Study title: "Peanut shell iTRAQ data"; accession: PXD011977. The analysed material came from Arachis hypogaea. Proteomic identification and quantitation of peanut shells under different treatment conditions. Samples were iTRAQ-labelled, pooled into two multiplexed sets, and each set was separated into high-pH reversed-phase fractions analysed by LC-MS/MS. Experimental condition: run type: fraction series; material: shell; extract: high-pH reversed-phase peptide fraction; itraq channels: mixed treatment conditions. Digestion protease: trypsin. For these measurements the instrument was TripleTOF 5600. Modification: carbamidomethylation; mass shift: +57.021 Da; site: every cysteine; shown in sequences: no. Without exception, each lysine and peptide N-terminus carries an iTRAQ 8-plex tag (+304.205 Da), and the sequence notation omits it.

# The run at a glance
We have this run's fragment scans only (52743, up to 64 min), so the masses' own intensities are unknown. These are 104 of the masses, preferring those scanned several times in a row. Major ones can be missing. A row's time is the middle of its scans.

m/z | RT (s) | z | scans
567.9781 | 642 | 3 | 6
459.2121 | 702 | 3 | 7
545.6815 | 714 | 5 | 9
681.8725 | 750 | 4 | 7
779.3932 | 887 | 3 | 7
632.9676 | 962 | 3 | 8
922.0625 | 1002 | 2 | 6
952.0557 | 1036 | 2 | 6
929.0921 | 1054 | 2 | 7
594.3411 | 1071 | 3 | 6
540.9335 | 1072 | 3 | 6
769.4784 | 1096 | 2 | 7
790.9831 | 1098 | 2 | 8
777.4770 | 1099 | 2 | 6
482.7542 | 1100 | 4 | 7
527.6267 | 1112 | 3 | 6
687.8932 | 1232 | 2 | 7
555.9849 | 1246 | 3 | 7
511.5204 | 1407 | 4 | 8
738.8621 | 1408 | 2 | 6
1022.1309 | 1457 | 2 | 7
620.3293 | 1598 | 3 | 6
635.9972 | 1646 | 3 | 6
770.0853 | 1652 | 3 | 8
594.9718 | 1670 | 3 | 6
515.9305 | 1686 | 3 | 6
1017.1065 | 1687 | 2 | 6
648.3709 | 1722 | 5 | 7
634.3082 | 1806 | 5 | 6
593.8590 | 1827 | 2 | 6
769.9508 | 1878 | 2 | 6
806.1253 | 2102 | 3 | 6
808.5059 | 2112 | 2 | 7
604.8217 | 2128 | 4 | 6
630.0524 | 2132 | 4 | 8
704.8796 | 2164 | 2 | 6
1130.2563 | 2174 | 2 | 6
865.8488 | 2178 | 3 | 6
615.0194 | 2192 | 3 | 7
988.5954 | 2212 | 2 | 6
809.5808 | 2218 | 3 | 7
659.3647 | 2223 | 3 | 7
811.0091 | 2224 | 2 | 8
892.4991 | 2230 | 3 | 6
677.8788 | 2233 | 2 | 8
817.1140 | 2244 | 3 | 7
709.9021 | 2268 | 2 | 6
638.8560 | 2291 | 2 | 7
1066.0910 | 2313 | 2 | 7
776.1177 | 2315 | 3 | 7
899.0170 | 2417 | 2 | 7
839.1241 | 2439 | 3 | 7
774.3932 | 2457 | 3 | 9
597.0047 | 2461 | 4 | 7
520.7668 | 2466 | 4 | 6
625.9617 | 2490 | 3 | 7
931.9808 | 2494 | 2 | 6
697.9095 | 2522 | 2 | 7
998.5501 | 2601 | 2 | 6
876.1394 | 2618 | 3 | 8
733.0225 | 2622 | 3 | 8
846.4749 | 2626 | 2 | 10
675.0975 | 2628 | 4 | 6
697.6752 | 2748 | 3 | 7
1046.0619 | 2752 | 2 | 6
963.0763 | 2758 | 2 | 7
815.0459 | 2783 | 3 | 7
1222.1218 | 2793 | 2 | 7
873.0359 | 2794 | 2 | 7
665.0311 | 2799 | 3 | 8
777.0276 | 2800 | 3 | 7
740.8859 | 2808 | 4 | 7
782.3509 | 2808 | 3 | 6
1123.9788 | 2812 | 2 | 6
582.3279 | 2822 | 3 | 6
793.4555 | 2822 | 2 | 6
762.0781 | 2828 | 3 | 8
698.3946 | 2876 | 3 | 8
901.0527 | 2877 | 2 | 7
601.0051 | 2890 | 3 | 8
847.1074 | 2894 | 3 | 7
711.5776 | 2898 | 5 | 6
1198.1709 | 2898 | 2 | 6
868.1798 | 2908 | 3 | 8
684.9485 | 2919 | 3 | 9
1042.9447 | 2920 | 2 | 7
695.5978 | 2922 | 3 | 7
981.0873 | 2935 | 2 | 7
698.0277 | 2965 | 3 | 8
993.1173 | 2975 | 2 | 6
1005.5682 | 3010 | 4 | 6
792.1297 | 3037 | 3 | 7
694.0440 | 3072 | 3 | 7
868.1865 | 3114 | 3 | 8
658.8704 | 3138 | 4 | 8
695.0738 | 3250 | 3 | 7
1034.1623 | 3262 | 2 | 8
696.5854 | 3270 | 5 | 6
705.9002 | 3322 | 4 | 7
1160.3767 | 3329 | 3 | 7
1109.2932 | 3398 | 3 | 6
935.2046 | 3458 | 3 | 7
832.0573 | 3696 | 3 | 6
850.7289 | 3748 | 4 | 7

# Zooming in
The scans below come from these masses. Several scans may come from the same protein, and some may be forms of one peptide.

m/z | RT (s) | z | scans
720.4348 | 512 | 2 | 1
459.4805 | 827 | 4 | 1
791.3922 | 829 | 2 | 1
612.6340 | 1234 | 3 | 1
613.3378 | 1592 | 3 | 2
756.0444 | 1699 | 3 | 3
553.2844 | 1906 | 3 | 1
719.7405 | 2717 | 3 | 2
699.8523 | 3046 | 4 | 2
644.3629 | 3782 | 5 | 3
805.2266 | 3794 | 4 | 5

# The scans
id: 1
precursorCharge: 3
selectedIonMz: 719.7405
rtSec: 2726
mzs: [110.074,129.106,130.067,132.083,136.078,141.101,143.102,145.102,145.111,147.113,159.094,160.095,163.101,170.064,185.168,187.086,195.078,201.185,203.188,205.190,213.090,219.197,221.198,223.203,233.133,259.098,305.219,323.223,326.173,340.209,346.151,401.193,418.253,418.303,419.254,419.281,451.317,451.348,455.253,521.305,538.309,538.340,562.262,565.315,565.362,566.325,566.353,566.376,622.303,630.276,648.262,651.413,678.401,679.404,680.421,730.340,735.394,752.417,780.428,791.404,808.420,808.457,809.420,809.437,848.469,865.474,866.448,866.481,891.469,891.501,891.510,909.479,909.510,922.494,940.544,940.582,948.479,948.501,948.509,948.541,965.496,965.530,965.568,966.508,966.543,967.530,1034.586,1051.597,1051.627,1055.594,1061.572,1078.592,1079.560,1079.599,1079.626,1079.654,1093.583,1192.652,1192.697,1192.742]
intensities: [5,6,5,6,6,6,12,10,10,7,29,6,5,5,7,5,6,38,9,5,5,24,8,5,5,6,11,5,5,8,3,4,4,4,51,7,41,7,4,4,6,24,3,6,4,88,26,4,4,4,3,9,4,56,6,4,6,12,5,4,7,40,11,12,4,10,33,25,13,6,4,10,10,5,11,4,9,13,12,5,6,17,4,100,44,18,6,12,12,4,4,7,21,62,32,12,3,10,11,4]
Fragment ions:
| m/z | ion |
|---|---|
| 451.317 | y1+ +K |
| 566.353 | y2+ +D |
| 752.417 | y3+ +W |
| 809.437 | y4+ +G |
| 866.481 | y5+ +G |
| 965.530 | y6+ +V |
| 419.254 | b1+ +N |
| 566.325 | b2+ +F |
| 679.404 | b3+ +L |
| 808.457 | b4+ +E |
| 909.510 | b5+ +T |
| 966.508 | b6+ +G |
| 1079.599 | b7+ +L |
| 1192.697 | b8+ +I |
| 735.394 | y3-NH3+ |
| 848.469 | y5-H2O+ |
| 891.501 | b5-H2O+ |
| 948.509 | b6-H2O+ |
| 1061.572 | b7-H2O+ |
| 538.340 | a2+ |
| 651.413 | a3+ |
| 159.094 | W immonium |
| 160.095 | W immonium 13C |
Match: NFLETGLIVGGWDK 0.99

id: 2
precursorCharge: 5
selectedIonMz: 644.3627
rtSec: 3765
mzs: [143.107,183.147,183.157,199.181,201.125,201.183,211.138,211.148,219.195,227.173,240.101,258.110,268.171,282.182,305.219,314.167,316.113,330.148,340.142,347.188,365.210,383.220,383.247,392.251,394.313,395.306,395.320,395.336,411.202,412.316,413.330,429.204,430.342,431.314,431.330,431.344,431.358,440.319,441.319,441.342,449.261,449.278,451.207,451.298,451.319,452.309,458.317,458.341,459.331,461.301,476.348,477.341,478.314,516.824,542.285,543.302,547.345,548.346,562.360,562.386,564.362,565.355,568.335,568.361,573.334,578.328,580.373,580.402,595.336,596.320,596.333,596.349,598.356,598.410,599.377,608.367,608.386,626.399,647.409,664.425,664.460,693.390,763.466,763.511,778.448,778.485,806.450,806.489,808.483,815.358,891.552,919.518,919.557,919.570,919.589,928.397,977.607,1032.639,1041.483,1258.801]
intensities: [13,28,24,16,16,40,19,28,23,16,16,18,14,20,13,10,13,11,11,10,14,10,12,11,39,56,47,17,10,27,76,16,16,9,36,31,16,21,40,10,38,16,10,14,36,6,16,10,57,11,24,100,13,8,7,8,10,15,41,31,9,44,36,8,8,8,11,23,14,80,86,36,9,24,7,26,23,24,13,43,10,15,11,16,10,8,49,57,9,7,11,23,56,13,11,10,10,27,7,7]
Fragment ions:
| m/z | ion |
|---|---|
| 451.319 | y1+ +K |
| 565.355 | y2+ +N |
| 664.425 | y3+ +V |
| 763.511 | y4+ +V |
| 1258.801 | y9+ |
| 392.251 | b1+ +S |
| 449.261 | b2+ +G |
| 596.333 | b3+ +F |
| 693.390 | b4+ +P |
| 919.557 | b6+ +IL |
| 1032.639 | b7+ +I |
| 647.409 | y3-NH3+ |
| 578.328 | b3-H2O+ |
| 568.335 | a3+ |
Match: SGFPILIIAEDIEQEPLATLVVNK 0.90

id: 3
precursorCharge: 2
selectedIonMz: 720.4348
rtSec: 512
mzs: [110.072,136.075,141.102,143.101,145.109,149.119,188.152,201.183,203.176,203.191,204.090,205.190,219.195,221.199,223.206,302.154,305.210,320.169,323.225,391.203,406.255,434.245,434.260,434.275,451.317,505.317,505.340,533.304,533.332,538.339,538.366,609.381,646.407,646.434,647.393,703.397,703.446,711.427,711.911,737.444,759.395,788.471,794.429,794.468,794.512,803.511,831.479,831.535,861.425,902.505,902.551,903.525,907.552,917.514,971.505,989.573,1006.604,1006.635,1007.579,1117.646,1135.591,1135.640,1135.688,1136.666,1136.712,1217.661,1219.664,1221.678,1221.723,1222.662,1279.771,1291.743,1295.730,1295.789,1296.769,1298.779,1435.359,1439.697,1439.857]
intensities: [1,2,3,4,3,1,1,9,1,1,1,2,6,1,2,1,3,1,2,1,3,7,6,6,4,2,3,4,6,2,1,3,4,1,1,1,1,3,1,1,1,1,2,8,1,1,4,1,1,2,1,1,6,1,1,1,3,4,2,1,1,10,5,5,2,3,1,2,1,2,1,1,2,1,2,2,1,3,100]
Fragment ions:
| m/z | ion |
|---|---|
| 451.317 | y1+ +K |
| 538.339 | y2+ +S |
| 609.381 | y3+ +A |
| 737.444 | y4+ +Q |
| 794.468 | y5+ +G |
| 907.552 | y6+ +L |
| 1006.635 | y7+ +V |
| 434.260 | b1+ +E |
| 533.332 | b2+ +V |
| 646.407 | b3+ +L |
| 831.479 | b5+ +GQ |
| 989.573 | b7+ +AS |
| 406.255 | a1+ |
| 711.427 | prec-H2O++ |
| 711.911 | prec-NH3++ |
| 305.210 | cleaved tag |
Match: EVLGQASK 0.99

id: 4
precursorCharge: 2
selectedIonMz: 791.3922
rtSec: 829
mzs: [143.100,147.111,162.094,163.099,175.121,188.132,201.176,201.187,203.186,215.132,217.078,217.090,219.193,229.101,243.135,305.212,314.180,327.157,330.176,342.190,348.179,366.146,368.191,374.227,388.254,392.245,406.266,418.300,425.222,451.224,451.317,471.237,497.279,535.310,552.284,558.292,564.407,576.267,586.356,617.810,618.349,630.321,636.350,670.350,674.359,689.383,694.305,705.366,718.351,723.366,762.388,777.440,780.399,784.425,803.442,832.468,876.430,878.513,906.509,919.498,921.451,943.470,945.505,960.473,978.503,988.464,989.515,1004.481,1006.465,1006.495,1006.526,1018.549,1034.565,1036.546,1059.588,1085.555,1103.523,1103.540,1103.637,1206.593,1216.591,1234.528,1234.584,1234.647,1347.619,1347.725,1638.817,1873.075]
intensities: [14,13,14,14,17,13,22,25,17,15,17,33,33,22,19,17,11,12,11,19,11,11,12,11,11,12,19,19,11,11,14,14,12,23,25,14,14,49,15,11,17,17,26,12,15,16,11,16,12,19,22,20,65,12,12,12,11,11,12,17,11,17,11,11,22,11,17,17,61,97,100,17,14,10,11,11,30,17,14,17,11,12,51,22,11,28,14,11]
Fragment ions:
| m/z | ion |
|---|---|
| 348.179 | y3+ +IES |
| 576.267 | y5+ +PM |
| 406.266 | b1+ +T |
| 535.310 | b2+ +E |
| 636.350 | b3+ +T |
| 780.399 | b5+ +SG |
| 1006.495 | b7+ +PE |
| 1103.540 | b8+ +P |
| 1234.584 | b9+ +M |
| 217.078 | y2-H2O+ |
| 618.349 | b3-H2O+ |
| 705.366 | b4-H2O+ |
| 762.388 | b5-H2O+ |
| 1085.555 | b8-H2O+ |
| 1216.591 | b9-H2O+ |
| 978.503 | a7+ |
| 1206.593 | a9+ |
| 305.212 | cleaved tag |
Match: TETSGPEPMIES 0.99

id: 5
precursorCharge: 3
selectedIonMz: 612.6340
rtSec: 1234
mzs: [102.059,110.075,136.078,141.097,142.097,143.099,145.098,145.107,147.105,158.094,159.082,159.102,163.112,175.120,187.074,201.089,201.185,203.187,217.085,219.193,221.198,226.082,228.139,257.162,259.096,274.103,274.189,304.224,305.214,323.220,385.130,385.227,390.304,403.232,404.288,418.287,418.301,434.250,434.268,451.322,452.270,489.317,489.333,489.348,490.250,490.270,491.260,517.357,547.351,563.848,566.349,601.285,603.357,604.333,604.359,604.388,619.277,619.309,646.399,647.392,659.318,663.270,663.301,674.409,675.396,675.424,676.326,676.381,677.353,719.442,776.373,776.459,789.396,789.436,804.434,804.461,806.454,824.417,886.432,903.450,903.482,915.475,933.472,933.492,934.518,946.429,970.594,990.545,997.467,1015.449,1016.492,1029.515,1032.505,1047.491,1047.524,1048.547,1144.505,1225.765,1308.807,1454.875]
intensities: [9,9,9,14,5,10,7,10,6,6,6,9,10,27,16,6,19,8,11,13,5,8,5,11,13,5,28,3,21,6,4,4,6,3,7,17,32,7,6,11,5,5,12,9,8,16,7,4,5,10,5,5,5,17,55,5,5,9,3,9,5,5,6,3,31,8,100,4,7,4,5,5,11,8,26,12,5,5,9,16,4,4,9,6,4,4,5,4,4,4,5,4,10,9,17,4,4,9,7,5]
Fragment ions:
| m/z | ion |
|---|---|
| 175.120 | y1+ +R |
| 274.189 | y2+ +V |
| 403.232 | y3+ +E |
| 490.270 | y4+ +S |
| 619.309 | y5+ +E |
| 676.326 | y6+ +G |
| 789.396 | y7+ +L |
| 903.450 | y8+ +N |
| 1032.505 | y9+ +E |
| 418.301 | b1+ +I |
| 489.333 | b2+ +A |
| 604.359 | b3+ +D |
| 675.396 | b4+ +A |
| 804.434 | b5+ +E |
| 933.492 | b6+ +E |
| 1047.524 | b7+ +N |
| 158.094 | y1-NH3+ |
| 257.162 | y2-NH3+ |
| 385.227 | y3-H2O+ |
| 601.285 | y5-H2O+ |
| 886.432 | y8-NH3+ |
| 1015.449 | y9-NH3+ |
| 1144.505 | y10-NH3+ |
| 915.475 | b6-H2O+ |
| 1029.515 | b7-H2O+ |
| 390.304 | a1+ |
| 201.089 | int. AE |
| 274.103 | int. GES |
| 305.214 | cleaved tag |
Match: IADAEENLGESEVR 0.99

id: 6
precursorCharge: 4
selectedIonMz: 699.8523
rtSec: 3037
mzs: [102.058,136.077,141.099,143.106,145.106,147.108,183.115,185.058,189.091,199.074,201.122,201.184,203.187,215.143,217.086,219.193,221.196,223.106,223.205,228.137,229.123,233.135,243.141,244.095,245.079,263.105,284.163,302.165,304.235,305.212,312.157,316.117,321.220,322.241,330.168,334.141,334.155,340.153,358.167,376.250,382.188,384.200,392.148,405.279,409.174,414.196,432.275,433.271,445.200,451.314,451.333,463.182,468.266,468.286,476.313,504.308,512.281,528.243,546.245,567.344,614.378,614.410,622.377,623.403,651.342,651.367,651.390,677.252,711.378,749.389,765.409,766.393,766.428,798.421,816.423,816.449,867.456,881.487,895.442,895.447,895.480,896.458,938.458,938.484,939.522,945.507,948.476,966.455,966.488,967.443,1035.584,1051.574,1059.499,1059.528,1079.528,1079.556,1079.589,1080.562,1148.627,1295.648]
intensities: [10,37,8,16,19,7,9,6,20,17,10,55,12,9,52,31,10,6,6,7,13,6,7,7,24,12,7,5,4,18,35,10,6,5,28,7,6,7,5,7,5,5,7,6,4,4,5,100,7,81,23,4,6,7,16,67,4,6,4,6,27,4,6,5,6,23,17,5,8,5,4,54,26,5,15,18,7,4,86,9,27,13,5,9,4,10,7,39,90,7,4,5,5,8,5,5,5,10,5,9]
Fragment ions:
| m/z | ion |
|---|---|
| 451.314 | y1+ +K |
| 614.378 | y2+ +Y |
| 816.449 | y4+ +DS |
| 1059.528 | y6+ +NE |
| 433.271 | b1+ +Q |
| 504.308 | b2+ +A |
| 651.367 | b3+ +F |
| 766.393 | b4+ +D |
| 895.447 | b5+ +E |
| 966.488 | b6+ +A |
| 1079.556 | b7+ +I |
| 1295.648 | b9+ +SE |
| 798.421 | y4-H2O+ |
| 749.389 | b4-NH3+ |
| 948.476 | b6-H2O+ |
| 405.279 | a1+ |
| 476.313 | a2+ |
| 867.456 | a5+ |
| 938.484 | a6+ |
| 1051.574 | a7+ |
| 312.157 | int. ISE-H2O |
| 330.168 | int. ISE |
| 334.141 | int. AFD |
| 392.148 | int. FDE |
| 463.182 | int. AFDE |
| 136.077 | Y immonium |
| 305.212 | cleaved tag |
Match: QAFDEAISELDTLNEDSYK 0.99

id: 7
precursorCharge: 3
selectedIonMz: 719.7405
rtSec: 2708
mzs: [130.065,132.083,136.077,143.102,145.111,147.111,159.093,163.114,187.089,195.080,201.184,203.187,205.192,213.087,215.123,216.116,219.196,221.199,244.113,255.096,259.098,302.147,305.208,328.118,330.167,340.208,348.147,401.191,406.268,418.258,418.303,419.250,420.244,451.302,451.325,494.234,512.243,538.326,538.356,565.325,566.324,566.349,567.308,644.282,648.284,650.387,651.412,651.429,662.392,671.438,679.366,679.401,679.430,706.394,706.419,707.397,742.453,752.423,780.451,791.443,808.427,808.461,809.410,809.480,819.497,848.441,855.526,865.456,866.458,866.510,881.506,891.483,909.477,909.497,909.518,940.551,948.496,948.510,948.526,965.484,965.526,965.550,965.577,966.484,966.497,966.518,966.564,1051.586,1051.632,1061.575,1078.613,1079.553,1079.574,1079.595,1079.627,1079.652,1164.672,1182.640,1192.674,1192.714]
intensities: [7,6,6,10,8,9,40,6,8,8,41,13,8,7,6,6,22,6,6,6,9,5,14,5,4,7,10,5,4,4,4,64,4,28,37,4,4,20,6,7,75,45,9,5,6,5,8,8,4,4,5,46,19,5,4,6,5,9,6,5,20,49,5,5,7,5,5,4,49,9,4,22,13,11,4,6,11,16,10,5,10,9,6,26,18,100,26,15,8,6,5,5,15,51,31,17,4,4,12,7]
Same precursor as scan 1 and at about the same time. Shared peaks include that scan's b5+, b6+, b7+, b8+, y1+, y2+, y3+ and y6+.
Fragment ions:
| m/z | ion |
|---|---|
| 451.325 | y1+ +K |
| 566.349 | y2+ +D |
| 752.423 | y3+ +W |
| 866.458 | y5+ +GG |
| 965.526 | y6+ +V |
| 1078.613 | y7+ +I |
| 419.250 | b1+ +N |
| 566.324 | b2+ +F |
| 679.401 | b3+ +L |
| 808.461 | b4+ +E |
| 909.497 | b5+ +T |
| 966.518 | b6+ +G |
| 1079.595 | b7+ +L |
| 1192.674 | b8+ +I |
| 791.443 | y4-H2O+ |
| 848.441 | y5-H2O+ |
| 662.392 | b3-NH3+ |
| 891.483 | b5-H2O+ |
| 948.510 | b6-H2O+ |
| 1061.575 | b7-H2O+ |
| 538.326 | a2+ |
| 651.412 | a3+ |
| 780.451 | a4+ |
| 159.093 | W immonium |
Match: NFLETGLIVGGWDK 0.99

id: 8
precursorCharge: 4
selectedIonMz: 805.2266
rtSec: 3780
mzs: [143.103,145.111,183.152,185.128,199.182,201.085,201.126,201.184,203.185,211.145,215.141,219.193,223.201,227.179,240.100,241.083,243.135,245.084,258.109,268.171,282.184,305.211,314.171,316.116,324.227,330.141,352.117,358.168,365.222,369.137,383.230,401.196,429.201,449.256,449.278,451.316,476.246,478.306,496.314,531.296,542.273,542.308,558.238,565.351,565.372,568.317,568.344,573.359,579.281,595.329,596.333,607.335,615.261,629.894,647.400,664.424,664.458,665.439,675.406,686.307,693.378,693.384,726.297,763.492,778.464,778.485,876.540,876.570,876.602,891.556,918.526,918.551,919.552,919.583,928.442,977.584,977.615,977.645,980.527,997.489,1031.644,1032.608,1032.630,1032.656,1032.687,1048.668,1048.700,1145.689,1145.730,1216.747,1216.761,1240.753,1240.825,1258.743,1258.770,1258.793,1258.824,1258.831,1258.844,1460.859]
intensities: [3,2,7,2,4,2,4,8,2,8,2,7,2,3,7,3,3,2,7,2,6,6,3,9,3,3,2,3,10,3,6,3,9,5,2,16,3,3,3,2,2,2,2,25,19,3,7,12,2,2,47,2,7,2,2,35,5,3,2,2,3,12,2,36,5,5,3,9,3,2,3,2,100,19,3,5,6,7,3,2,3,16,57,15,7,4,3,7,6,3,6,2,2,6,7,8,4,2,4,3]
The same neutral mass as scan 2, at another charge and at about the same time. The peaks in common include that scan's b3+, b4+, b6+, b7+, y1+, y2+, y3+ and y9+.
Fragment ions:
| m/z | ion |
|---|---|
| 451.316 | y1+ +K |
| 565.351 | y2+ +N |
| 664.424 | y3+ +V |
| 763.492 | y4+ +V |
| 876.570 | y5+ +L |
| 977.615 | y6+ +T |
| 1048.668 | y7+ +A |
| 1258.793 | y9+ +PL |
| 629.894 | y9++ |
| 449.256 | b2+ +SG |
| 596.333 | b3+ +F |
| 693.384 | b4+ +P |
| 919.552 | b6+ +IL |
| 1032.630 | b7+ +I |
| 1145.730 | b8+ +I |
| 1216.761 | b9+ +A |
| 1460.859 | b11+ +ED |
| 647.400 | y3-NH3+ |
| 1031.644 | y7-NH3+ |
| 568.344 | a3+ |
| 891.556 | a6+ |
| 185.128 | int. IA |
| 201.085 | int. AE |
| 258.109 | int. EQ |
| 314.171 | int. IAE |
| 324.227 | int. PIL |
| 383.230 | int. PLAT |
| 305.211 | cleaved tag |
Match: SGFPILIIAEDIEQEPLATLVVNK 0.99

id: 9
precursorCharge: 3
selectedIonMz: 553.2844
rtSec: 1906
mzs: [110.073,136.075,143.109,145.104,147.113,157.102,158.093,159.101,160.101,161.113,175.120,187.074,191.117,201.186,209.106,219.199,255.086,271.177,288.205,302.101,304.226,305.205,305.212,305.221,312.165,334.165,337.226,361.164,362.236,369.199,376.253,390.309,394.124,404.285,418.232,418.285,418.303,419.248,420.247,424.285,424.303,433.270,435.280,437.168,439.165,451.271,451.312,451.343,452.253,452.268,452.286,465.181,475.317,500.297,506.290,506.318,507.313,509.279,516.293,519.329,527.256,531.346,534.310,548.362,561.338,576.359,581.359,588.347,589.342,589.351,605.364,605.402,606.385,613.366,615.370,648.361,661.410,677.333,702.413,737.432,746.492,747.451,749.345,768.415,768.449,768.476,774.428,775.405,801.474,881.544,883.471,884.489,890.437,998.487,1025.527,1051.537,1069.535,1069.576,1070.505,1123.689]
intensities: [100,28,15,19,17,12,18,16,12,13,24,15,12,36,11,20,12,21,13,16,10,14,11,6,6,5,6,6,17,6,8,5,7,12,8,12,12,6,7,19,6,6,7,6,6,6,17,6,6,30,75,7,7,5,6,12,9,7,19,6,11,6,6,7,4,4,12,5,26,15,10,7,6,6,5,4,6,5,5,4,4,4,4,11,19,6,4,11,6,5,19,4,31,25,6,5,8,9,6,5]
Fragment ions:
| m/z | ion |
|---|---|
| 175.120 | y1+ +R |
| 288.205 | y2+ +L |
| 435.280 | y3+ +F |
| 506.318 | y4+ +A |
| 768.449 | y6+ +YV |
| 883.471 | y7+ +D |
| 998.487 | y8+ +D |
| 1069.535 | y9+ +A |
| 452.286 | b1+ +F |
| 589.342 | b2+ +H |
| 775.405 | b4+ +AD |
| 890.437 | b5+ +D |
| 527.256 | b6++ +Y |
| 158.093 | y1-NH3+ |
| 271.177 | y2-NH3+ |
| 588.347 | y5-NH3+ |
| 1051.537 | y9-H2O+ |
| 424.285 | a1+ |
| 561.338 | a2+ |
| 302.101 | int. ADD |
| 394.124 | int. DDY |
| 110.073 | H immonium |
| 136.075 | Y immonium |
| 305.212 | cleaved tag |
Match: FHADDYVAFLR 0.99

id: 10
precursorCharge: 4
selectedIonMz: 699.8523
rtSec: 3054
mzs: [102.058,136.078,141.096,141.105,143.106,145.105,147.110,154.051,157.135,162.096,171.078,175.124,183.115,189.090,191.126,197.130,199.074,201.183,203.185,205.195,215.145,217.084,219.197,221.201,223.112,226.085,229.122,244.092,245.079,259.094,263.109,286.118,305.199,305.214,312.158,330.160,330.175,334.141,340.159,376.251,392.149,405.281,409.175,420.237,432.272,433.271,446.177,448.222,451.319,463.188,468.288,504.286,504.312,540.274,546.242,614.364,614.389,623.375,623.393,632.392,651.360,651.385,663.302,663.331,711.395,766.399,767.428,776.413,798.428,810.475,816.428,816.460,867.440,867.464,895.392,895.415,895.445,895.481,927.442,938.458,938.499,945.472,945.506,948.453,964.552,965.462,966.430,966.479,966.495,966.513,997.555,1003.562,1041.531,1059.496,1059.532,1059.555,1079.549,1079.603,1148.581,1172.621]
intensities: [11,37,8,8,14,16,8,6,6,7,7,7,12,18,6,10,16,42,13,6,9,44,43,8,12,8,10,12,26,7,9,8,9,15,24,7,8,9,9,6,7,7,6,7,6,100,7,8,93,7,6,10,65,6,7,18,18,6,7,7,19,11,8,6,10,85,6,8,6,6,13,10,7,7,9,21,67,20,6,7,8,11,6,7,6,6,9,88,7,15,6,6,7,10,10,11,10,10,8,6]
The same precursor as scan 6 and at about the same time. Shared peaks include that scan's b2+, b4+, b5+, b6+, b7+, y1+, y2+ and y6+.
Fragment ions:
| m/z | ion |
|---|---|
| 451.319 | y1+ +K |
| 614.389 | y2+ +Y |
| 816.428 | y4+ +DS |
| 945.472 | y5+ +E |
| 1059.532 | y6+ +N |
| 1172.621 | y7+ +L |
| 433.271 | b1+ +Q |
| 504.312 | b2+ +A |
| 651.385 | b3+ +F |
| 766.399 | b4+ +D |
| 895.445 | b5+ +E |
| 966.479 | b6+ +A |
| 1079.549 | b7+ +I |
| 798.428 | y4-H2O+ |
| 1041.531 | y6-H2O+ |
| 1148.581 | b8-H2O+ |
| 405.281 | a1+ |
| 623.375 | a3+ |
| 244.092 | int. NE |
| 334.141 | int. AFD |
| 136.078 | Y immonium |
| 305.214 | cleaved tag |
Match: QAFDEAISELDTLNEDSYK 0.99

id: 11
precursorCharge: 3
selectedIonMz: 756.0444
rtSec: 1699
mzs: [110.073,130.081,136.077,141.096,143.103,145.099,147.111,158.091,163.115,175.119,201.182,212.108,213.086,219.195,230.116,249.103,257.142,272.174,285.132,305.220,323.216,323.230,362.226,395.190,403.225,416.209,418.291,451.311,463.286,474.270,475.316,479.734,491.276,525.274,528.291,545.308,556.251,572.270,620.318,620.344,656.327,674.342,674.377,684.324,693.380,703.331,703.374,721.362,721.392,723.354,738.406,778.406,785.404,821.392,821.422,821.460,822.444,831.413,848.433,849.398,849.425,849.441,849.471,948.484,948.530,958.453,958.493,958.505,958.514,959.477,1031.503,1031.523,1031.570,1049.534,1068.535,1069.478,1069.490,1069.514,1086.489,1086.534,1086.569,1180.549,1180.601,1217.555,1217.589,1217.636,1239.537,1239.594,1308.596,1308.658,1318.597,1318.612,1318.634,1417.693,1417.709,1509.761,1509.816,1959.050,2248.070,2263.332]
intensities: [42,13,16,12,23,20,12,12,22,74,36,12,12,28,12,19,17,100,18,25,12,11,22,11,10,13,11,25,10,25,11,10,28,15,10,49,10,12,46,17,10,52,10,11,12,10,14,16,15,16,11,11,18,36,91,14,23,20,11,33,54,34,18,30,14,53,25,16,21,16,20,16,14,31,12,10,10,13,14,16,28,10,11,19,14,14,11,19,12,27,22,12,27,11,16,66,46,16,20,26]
Fragment ions:
| m/z | ion |
|---|---|
| 175.119 | y1+ +R |
| 403.225 | y3+ +ID |
| 474.270 | y4+ +A |
| 545.308 | y5+ +A |
| 674.342 | y6+ +E |
| 821.422 | y7+ +F |
| 958.493 | y8+ +H |
| 479.734 | y8++ |
| 1086.534 | y9+ +Q |
| 1217.589 | y10+ +M |
| 1318.612 | y11+ +T |
| 1417.693 | y12+ +V |
| 491.276 | b2+ +GE |
| 620.318 | b3+ +E |
| 721.362 | b4+ +T |
| 849.425 | b5+ +Q |
| 948.484 | b6+ +V |
| 1049.534 | b7+ +T |
| 1180.601 | b8+ +M |
| 1308.658 | b9+ +Q |
| 723.354 | b10++ +H |
| 158.091 | y1-NH3+ |
| 656.327 | y6-H2O+ |
| 1068.535 | y9-H2O+ |
| 1069.514 | y9-NH3+ |
| 831.413 | b5-H2O+ |
| 1031.523 | b7-H2O+ |
| 463.286 | a2+ |
| 110.073 | H immonium |
Match: GEETQVTMQHFEAAIDR 0.99

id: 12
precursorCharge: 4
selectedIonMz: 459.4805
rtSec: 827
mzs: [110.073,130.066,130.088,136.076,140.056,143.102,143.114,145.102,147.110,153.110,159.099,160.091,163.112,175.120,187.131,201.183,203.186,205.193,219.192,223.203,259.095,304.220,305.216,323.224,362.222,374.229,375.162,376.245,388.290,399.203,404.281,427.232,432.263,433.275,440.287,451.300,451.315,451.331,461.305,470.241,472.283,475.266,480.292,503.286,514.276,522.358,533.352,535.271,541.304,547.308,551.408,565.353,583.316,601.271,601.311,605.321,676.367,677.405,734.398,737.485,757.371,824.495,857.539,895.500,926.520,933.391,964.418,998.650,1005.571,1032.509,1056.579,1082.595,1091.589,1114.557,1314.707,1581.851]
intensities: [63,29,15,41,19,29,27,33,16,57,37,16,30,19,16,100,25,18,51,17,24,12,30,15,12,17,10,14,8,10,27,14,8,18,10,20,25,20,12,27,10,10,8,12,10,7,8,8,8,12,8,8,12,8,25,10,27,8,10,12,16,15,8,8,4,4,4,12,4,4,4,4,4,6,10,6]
Fragment ions: no assignments
Match: unidentified

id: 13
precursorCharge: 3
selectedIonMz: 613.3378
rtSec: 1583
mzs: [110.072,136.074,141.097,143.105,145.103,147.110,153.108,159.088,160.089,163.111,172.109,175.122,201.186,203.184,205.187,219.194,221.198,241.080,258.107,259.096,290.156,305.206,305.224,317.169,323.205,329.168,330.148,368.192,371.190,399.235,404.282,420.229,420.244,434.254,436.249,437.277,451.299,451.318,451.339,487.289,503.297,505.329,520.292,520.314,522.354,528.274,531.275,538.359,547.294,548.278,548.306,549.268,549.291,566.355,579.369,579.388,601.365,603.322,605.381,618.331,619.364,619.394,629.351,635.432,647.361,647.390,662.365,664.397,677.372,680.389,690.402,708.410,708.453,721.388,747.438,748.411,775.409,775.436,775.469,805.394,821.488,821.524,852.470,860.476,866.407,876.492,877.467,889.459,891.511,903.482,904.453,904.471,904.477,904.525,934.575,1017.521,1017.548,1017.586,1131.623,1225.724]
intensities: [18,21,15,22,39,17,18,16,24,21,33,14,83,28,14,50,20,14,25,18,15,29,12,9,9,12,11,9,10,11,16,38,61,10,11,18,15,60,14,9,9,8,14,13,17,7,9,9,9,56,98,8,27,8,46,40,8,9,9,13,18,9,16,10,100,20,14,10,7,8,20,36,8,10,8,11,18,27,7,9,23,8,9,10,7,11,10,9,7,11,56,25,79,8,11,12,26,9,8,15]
Fragment ions:
| m/z | ion |
|---|---|
| 451.318 | y1+ +K |
| 522.354 | y2+ +A |
| 579.369 | y3+ +G |
| 708.410 | y4+ +E |
| 821.488 | y5+ +L |
| 934.575 | y6+ +I |
| 420.244 | b1+ +D |
| 548.306 | b2+ +Q |
| 647.361 | b3+ +V |
| 775.436 | b4+ +Q |
| 904.471 | b5+ +E |
| 1017.548 | b6+ +I |
| 505.329 | y2-NH3+ |
| 690.402 | y4-H2O+ |
| 531.275 | b2-NH3+ |
| 629.351 | b3-H2O+ |
| 619.364 | a3+ |
| 258.107 | int. EGA |
| 371.190 | int. QEI |
Match: DQVQEILEGAK 0.99

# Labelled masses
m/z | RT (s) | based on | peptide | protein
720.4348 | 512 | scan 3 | EVLGQASK | RuBisCO large subunit-binding protein subunit beta (A0A445CHG7)
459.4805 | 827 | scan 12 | unlabelled | -
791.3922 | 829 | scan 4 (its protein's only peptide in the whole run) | TETSGPEPMIES | MPN domain-containing protein (A0A444XYF5) (rests on one peptide)
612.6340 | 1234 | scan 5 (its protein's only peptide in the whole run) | IADAEENLGESEVR | 26S proteasome regulatory subunit RPN7 (A0A445ATF2) (rests on one peptide)
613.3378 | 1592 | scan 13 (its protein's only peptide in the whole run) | DQVQEILEGAK | peptidylprolyl isomerase (A0A444YFA4) (rests on one peptide)
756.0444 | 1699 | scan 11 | GEETQVTMQHFEAAIDR | AAA+ ATPase domain-containing protein (A0A445E465)
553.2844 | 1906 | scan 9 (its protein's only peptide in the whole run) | FHADDYVAFLR | Histone deacetylase (A0A445APC9) (rests on one peptide)
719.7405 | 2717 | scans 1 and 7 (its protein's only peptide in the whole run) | NFLETGLIVGGWDK | Proteasome subunit beta (A0A445B427) (rests on one peptide)
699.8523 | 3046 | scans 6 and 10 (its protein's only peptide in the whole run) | QAFDEAISELDTLNEDSYK | 14-3-3 domain-containing protein (A0A445ACY5) (rests on one peptide)
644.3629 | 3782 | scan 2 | SGFPILIIAEDIEQEPLATLVVNK | RuBisCO large subunit-binding protein subunit beta (A0A445CHG7)
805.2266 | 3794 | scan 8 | SGFPILIIAEDIEQEPLATLVVNK | RuBisCO large subunit-binding protein subunit beta (A0A445CHG7)

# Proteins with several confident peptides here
- Scans 2, 3 and 8: 2 peptides of RuBisCO large subunit-binding protein subunit beta (Ahy_A07g036958, A0A445CHG7). These scans cover residues 299-322 and 371-378 of its 602 residues.